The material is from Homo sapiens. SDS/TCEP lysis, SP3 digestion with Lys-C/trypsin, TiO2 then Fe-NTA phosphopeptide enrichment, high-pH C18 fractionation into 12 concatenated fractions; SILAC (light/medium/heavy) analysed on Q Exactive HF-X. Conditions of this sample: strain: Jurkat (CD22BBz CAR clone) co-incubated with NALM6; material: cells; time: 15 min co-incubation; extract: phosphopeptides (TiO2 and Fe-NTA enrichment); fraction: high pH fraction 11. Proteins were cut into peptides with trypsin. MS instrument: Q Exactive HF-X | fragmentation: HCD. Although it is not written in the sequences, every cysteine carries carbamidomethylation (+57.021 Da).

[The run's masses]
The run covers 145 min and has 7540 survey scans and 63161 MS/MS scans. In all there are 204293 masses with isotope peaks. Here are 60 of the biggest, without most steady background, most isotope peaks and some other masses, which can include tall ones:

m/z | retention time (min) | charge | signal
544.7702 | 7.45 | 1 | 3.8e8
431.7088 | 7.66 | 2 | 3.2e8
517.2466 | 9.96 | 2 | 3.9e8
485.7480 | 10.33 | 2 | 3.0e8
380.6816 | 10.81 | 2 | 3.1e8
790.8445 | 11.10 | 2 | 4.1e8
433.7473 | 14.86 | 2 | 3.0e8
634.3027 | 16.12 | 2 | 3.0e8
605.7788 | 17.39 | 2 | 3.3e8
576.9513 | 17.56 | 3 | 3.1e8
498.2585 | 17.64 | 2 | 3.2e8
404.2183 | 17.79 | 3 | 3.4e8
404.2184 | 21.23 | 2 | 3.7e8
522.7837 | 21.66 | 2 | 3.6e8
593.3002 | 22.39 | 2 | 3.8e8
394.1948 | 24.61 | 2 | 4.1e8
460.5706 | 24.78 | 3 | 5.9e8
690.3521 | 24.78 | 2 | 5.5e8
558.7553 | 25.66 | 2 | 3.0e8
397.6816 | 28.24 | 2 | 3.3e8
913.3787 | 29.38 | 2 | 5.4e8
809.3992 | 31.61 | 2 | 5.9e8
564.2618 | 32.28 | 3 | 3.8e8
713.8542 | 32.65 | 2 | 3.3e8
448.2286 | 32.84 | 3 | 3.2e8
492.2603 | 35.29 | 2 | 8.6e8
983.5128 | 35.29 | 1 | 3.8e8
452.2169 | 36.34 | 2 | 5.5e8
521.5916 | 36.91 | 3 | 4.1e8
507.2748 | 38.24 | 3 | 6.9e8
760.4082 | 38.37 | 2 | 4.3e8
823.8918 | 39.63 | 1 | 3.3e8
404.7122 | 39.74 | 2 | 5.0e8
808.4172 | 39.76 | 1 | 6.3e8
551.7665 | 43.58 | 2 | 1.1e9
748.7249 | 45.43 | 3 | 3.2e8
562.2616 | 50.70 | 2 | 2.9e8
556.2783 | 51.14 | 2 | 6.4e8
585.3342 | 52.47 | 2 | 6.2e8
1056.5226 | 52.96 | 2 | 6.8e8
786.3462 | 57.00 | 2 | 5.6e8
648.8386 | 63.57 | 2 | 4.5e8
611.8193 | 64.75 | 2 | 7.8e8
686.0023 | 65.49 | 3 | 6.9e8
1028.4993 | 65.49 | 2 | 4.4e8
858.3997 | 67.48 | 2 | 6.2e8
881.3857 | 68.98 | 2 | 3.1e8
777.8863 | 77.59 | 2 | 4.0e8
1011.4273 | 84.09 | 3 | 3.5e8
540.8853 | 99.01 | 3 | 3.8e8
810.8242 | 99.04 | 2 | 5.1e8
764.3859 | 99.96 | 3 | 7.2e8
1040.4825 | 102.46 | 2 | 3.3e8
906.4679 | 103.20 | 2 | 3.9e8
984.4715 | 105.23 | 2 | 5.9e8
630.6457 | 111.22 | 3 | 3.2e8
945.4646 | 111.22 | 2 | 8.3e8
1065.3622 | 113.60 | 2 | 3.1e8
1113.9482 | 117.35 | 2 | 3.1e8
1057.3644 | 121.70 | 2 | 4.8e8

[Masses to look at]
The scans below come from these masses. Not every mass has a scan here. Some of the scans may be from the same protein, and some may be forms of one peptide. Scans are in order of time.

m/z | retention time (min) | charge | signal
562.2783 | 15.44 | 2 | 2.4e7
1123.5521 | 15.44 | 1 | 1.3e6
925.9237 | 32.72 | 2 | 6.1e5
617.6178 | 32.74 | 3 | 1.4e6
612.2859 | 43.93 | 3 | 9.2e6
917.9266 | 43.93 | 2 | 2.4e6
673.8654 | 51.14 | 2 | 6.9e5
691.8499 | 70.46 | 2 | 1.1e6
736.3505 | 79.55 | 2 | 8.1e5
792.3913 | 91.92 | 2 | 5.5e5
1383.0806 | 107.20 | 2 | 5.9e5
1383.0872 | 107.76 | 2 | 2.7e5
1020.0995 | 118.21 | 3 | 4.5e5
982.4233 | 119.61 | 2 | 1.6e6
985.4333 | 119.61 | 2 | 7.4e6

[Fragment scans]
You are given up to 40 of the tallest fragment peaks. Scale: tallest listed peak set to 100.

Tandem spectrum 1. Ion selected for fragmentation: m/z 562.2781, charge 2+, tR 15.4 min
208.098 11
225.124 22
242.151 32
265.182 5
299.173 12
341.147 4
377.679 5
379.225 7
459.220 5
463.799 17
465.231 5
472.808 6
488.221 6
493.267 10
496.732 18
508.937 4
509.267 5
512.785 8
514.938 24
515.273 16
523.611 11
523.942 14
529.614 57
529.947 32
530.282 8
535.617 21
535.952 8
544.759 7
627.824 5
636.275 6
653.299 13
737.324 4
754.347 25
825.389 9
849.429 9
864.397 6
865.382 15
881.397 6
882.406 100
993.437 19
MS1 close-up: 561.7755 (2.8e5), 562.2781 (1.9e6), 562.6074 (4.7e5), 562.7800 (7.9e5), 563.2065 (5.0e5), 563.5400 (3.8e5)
Call: LQGATCNNNK(+4)
Probability: 99%
Protein: Cytoplasmic dynein 1 heavy chain 1 (DYNC1H1, Q14204)
Fragment ions:
  225.124 b2-17
  242.151 b2
  265.182 y2
  299.173 b3
  377.679 y6^2
  379.225 y3
  493.267 y4
  496.732 y9-18^2
  636.275 y5-17
  653.299 y5
  737.324 y6-17
  754.347 y6
  825.389 y7
  864.397 y8-18
  865.382 y8-17
  882.406 y8
  993.437 y9-17

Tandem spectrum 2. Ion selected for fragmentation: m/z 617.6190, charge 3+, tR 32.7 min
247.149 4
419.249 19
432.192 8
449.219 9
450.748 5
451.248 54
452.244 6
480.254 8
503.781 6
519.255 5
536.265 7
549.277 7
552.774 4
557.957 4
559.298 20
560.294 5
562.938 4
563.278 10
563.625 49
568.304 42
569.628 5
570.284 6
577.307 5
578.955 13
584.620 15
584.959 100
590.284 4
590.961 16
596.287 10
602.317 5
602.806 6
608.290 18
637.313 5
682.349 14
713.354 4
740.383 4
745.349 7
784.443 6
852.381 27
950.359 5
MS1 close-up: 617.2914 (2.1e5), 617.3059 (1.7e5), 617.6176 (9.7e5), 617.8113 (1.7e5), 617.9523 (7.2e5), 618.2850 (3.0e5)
Call: TR(+6)TDS(ph)TSDGR(+6)PAWM(ox)R(+6)
Probability: 85%
Close rivals: other (confidence 15%)
Protein: Cytoplasmic dynein 1 heavy chain 1 (DYNC1H1, Q14204)
Fragment ions:
  247.149 b2-17
  419.249 y7-64^2
  451.248 y7^2
  480.254 b4
  536.265 b10-98^2
  549.277 b5-98
  584.959 precursor-98^3
  596.287 precursor-64^3
  602.806 y10^2
  637.313 y11-98^2
  682.349 y5
  713.354 b13-98^2
  745.349 y13-98^2
  852.381 b8-98
  950.359 b8

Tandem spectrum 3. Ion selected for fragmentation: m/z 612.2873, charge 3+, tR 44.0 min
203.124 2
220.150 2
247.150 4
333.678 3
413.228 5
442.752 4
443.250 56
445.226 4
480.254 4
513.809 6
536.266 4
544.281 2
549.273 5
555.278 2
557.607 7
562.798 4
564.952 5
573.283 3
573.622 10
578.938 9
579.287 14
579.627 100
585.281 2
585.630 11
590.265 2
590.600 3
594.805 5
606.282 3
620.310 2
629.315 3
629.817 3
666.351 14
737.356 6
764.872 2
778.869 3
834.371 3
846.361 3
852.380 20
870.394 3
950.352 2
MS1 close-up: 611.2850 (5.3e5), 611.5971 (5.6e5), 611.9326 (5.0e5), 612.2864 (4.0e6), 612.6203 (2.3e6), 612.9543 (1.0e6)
Relative to scan 2, the neutral mass is about 16.00 Da lighter. Recurring here: scan 2's b4 and b8. Shifted by that mass, divided by the ion's charge: scan 2's y5 to 666.351, y7^2 to 443.250, y10^2 to 594.805.
Call: TR(+6)TDS(ph)TSDGR(+6)PAWMR(+6)
Probability: 98%
Protein: Cytoplasmic dynein 1 heavy chain 1 (DYNC1H1, Q14204)
Fragment ions:
  220.150 internal GR(+6)
  247.150 b2-17
  333.678 y5^2
  443.250 y7^2
  480.254 b4
  536.266 b10-98^2
  544.281 y9^2
  549.273 b5-98
  579.627 precursor-98^3
  594.805 y10^2
  606.282 precursor-18^3
  620.310 b12-98^2
  629.315 y11-98^2
  629.817 y11-98^2 13C
  666.351 y5
  737.356 b7-98
  778.869 b14-98^2
  852.380 b8-98
  950.352 b8

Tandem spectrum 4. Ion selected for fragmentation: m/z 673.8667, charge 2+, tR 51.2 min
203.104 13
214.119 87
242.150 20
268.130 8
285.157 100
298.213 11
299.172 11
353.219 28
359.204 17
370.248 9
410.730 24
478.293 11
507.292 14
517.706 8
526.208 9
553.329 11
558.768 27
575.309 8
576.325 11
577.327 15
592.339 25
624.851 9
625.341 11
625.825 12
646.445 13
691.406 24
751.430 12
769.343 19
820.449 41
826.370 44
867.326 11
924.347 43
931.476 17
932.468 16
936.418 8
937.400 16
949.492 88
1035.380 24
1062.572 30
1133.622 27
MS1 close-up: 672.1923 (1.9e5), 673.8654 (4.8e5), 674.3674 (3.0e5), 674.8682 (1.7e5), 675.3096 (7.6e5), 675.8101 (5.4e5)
Call: VNAIEEVNNNVK(+4)
Probability: 99%
Protein: ADP-ribosylation factor-binding protein GGA1 (GGA1, Q9UJY5)
Fragment ions:
  214.119 b2
  268.130 b3-17
  285.157 b3
  299.172 internal NAI
  410.730 y7^2
  478.293 y4
  575.309 y5-17
  592.339 y5
  691.406 y6
  820.449 y7
  931.476 y8-18
  932.468 y8-17
  949.492 y8
  1062.572 y9
  1133.622 y10

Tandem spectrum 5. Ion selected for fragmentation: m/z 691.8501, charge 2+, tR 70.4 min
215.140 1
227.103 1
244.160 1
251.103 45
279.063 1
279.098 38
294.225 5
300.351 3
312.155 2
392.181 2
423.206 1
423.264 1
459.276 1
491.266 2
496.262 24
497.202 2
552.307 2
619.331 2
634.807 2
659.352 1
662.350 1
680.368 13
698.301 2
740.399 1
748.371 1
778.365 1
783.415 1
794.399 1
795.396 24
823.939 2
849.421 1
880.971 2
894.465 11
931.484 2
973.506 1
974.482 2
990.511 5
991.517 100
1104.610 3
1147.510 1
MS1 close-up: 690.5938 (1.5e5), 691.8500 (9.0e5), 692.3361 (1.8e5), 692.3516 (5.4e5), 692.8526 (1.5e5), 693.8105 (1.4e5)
Call: DYIPVDQEELR(+6)
Probability: 99%
Protein: Cytoplasmic dynein 1 heavy chain 1 (DYNC1H1, Q14204)
Fragment ions:
  251.103 a2
  279.098 b2
  294.225 y2
  312.155 internal PVD
  392.181 b3
  423.264 y3
  496.262 y8^2
  552.307 y4
  680.368 y5
  698.301 internal PVDQEE
  778.365 y6-17
  795.396 y6
  894.465 y7
  973.506 y8-18
  974.482 y8-17
  991.517 y8
  1104.610 y9

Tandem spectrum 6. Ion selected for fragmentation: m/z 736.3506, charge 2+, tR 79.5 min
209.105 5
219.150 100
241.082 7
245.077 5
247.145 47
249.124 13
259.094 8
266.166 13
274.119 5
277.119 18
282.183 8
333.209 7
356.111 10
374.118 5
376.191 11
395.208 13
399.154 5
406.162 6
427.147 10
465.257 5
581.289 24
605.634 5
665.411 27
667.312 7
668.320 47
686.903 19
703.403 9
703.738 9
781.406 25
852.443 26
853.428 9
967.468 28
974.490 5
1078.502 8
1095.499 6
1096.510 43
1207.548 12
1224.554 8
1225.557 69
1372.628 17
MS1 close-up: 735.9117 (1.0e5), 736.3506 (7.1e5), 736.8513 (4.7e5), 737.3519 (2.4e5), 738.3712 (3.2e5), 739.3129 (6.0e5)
Call: VFEEDALSWEDK(+4)
Probability: 99%
Protein: Cytoplasmic dynein 1 heavy chain 1 (DYNC1H1, Q14204)
Fragment ions:
  219.150 a2
  241.082 internal EE-18
  245.077 internal ED
  247.145 b2
  249.124 internal FE-28
  259.094 internal EE
  266.166 y2
  274.119 internal SW
  277.119 internal FE
  356.111 internal EED-18
  374.118 internal EED
  376.191 b3
  395.208 y3
  406.162 internal FEE
  581.289 y4
  668.320 y5
  781.406 y6
  852.443 y7
  967.468 y8
  1078.502 y9-18
  1096.510 y9
  1207.548 y10-18
  1225.557 y10
  1372.628 y11

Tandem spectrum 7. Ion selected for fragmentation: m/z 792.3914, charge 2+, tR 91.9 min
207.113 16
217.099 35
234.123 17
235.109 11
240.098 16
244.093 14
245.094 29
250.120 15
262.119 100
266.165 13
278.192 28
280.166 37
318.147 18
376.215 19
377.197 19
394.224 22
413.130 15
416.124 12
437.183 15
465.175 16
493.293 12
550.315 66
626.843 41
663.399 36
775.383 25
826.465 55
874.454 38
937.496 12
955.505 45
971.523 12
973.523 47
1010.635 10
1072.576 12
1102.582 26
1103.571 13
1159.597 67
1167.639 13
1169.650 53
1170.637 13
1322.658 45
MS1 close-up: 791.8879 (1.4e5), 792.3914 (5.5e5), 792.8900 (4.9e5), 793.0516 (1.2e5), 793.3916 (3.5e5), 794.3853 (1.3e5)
Call: FNYGFEYLGVQDK(+4)
Probability: 99%
Protein: Cytoplasmic dynein 1 heavy chain 1 (DYNC1H1, Q14204)
Fragment ions:
  234.123 a2
  244.093 internal QD
  245.094 b2-17
  262.119 b2
  266.165 y2
  376.215 y3-18
  377.197 y3-17
  394.224 y3
  465.175 b4-17
  493.293 y4
  550.315 y5
  663.399 y6
  826.465 y7
  937.496 y8-18
  955.505 y8
  1102.582 y9
  1159.597 y10
  1322.658 y11

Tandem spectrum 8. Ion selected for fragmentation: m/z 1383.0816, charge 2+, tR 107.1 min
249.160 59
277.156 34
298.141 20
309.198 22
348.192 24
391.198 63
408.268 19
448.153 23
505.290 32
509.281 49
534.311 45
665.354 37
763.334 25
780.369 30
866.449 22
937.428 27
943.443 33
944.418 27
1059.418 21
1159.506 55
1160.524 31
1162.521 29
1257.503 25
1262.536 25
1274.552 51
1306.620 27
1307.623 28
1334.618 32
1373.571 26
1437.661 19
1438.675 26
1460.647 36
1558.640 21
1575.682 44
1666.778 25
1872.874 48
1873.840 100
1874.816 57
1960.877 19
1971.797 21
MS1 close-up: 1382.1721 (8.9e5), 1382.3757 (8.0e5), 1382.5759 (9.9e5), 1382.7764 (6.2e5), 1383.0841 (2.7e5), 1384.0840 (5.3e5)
Call: IFSMNDSPSLDSVDSEYDMGS(ph)VQR(+6)
Probability: 99%
Protein: Serine/threonine-protein kinase SIK2 (SIK2, Q9H0K1)
Fragment ions:
  309.198 y2
  348.192 b3
  408.268 y3
  448.153 internal SMND
  534.311 y5-98
  665.354 y6-98
  763.334 y6
  780.369 y7-98
  943.443 y8-98
  1159.506 y10-98
  1160.524 y21-98^2
  1257.503 y10
  1274.552 y11-98
  1460.647 y13-98
  1558.640 y13
  1575.682 y14-98
  1872.874 y17-98

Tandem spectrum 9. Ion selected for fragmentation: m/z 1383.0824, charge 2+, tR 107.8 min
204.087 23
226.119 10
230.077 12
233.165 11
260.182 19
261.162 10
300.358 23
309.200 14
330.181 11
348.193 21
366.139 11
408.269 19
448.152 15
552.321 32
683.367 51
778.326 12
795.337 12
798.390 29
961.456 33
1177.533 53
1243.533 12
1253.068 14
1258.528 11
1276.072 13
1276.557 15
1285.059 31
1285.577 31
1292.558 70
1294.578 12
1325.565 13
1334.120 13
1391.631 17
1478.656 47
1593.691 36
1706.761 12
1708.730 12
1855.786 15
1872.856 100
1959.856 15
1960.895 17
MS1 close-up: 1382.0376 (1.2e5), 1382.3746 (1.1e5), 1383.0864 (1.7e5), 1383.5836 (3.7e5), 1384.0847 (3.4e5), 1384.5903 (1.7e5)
Same precursor as scan 8. A modification may sit on another residue here, which would move the fragments between the two sites. Shared peaks include that scan's b3, y2 and y3.
Call: IFSMNDSPS(ph)LDSVDSEYDMGSVQR(+6)
Probability: 98%
Protein: Serine/threonine-protein kinase SIK2 (SIK2, Q9H0K1)
Fragment ions:
  230.077 internal ND
  233.165 a2
  261.162 b2
  309.200 y2
  330.181 b3-18
  348.193 b3
  408.269 y3
  448.152 internal SMND
  552.321 y5
  683.367 y6
  795.337 b7
  798.390 y7
  961.456 y8
  1177.533 y10
  1276.557 b12-98
  1292.558 y11
  1391.631 y12
  1478.656 y13
  1593.691 y14
  1706.761 y15
  1855.786 y16-18
  1872.856 y17-98
  1959.856 y18-98

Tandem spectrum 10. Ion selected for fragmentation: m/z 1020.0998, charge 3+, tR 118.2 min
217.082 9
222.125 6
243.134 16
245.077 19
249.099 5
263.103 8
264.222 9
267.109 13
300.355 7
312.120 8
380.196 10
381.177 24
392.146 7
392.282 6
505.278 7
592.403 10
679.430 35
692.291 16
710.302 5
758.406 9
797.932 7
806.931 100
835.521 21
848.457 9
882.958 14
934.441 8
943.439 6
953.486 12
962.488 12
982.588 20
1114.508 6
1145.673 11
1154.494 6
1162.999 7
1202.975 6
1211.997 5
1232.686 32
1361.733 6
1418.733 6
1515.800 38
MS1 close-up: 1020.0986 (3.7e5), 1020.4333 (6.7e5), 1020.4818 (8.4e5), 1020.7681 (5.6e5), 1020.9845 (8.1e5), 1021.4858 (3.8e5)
Call: EHIS(ph)AENM(ox)SLETLR(+6)NSS(ph)PEDLFDEI
Probability: 25%
Close rivals: EHISAENM(ox)S(ph)LETLR(+6)NSS(ph)PEDLFDEI (confidence 10%); EHISAENM(ox)SLETLR(+6)NS(ph)S(ph)PEDLFDEI (confidence 5%); EHIS(ph)AENM(ox)SLETLR(+6)NS(ph)SPEDLFDEI (confidence 5%); other (confidence 55%)
Localization is not certain.
Protein: DNA repair protein XRCC4 (XRCC4, Q13426), if the peptide is right
Fragment ions for the first candidate:
  243.134 y2-18
  249.099 b2-18
  267.109 b2
  380.196 b3
  1162.999 b20-98^2
  1202.975 b20-18^2
  1211.997 b20^2

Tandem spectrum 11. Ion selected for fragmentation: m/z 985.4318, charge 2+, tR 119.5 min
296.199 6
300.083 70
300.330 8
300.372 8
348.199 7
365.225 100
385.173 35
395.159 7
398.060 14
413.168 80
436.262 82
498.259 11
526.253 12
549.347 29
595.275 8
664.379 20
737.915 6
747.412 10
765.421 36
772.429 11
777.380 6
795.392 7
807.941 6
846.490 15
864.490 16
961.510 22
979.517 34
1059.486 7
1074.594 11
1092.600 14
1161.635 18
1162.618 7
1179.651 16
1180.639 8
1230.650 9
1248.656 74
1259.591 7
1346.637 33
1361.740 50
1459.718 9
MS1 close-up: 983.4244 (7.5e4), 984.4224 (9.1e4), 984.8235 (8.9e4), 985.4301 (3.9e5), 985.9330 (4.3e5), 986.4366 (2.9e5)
Call: DDS(ph)IISS(ph)LDVTDIAPSR(+6)
Probability: 80%
Close rivals: DDS(ph)IIS(ph)SLDVTDIAPSR(+6) (confidence 15%)
Localization is not certain.
Protein: DNA repair protein XRCC4 (XRCC4, Q13426)
Fragment ions for the first candidate:
  300.083 b3-98
  348.199 y3-17
  365.225 y3
  398.060 b3
  413.168 b4-98
  436.262 y4
  526.253 b5-98
  549.347 y5
  664.379 y6
  737.915 y14-98^2
  747.412 y7-18
  765.421 y7
  864.490 y8
  961.510 y9-18
  979.517 y9
  1074.594 y10-18
  1092.600 y10
  1248.656 y12-98
  1259.591 y11
  1346.637 y12
  1361.740 y13-98
  1459.718 y13

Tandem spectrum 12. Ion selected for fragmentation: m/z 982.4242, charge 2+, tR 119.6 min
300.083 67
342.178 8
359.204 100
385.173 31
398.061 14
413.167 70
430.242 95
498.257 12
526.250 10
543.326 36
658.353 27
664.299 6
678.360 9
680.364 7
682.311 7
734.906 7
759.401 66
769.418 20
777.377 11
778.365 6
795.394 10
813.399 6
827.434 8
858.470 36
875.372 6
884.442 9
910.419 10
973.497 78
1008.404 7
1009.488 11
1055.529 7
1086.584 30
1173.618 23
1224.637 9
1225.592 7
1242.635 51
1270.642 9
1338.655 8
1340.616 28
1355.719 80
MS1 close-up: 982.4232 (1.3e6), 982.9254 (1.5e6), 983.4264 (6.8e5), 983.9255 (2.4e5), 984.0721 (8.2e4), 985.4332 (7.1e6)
Call: DDS(ph)IIS(ph)SLDVTDIAPSR
Probability: 98%
Protein: DNA repair protein XRCC4 (XRCC4, Q13426)
Fragment ions:
  300.083 b3-98
  342.178 y3-17
  359.204 y3
  398.061 b3
  413.167 b4-98
  430.242 y4
  526.250 b5-98
  543.326 y5
  658.353 y6
  678.360 y13-98^2
  734.906 y14-98^2
  759.401 y7
  858.470 y8
  973.497 y9
  1008.404 b9-98
  1086.584 y10
  1173.618 y11
  1242.635 y12-98
  1340.616 y12
  1355.719 y13-98

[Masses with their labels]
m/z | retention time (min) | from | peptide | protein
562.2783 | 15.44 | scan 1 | LQGATCNNNK(+4) | DYNC1H1
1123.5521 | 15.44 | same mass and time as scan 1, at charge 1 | LQGATCNNNK(+4) | DYNC1H1
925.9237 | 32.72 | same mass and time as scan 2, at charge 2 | TR(+6)TDS(ph)TSDGR(+6)PAWM(ox)R(+6) | DYNC1H1
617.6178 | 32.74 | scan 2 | TR(+6)TDS(ph)TSDGR(+6)PAWM(ox)R(+6) | DYNC1H1
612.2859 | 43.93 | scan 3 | TR(+6)TDS(ph)TSDGR(+6)PAWMR(+6) | DYNC1H1
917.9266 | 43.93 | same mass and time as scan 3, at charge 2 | TR(+6)TDS(ph)TSDGR(+6)PAWMR(+6) | DYNC1H1
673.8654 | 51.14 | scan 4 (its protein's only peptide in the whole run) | VNAIEEVNNNVK(+4) | GGA1 (rests on one peptide)
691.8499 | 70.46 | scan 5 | DYIPVDQEELR(+6) | DYNC1H1
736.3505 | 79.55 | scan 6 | VFEEDALSWEDK(+4) | DYNC1H1
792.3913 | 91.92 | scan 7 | FNYGFEYLGVQDK(+4) | DYNC1H1
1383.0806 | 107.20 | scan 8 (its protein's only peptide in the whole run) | IFSMNDSPSLDSVDSEYDMGS(ph)VQR(+6) | SIK2 (rests on one peptide)
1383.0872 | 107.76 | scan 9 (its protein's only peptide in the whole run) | IFSMNDSPS(ph)LDSVDSEYDMGSVQR(+6) | SIK2 (rests on one peptide)
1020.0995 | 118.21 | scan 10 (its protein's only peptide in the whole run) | EHIS(ph)AENM(ox)SLETLR(+6)NSS(ph)PEDLFDEI (only a guess) | XRCC4, if the peptide is right (rests on one peptide)
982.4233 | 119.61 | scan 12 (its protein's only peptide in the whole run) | DDS(ph)IIS(ph)SLDVTDIAPSR | XRCC4 (rests on one peptide)
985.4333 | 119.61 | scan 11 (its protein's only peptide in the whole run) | DDS(ph)IISS(ph)LDVTDIAPSR(+6) (site uncertain) | XRCC4 (rests on one peptide)

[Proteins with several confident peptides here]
- Scans 1, 2, 3, 5, 6 and 7: 5 peptides of Cytoplasmic dynein 1 heavy chain 1 (DYNC1H1, Q14204). These scans cover residues 1515-1526, 1866-1878, 2880-2890, 4364-4378 and 4565-4574 of its 4646 residues.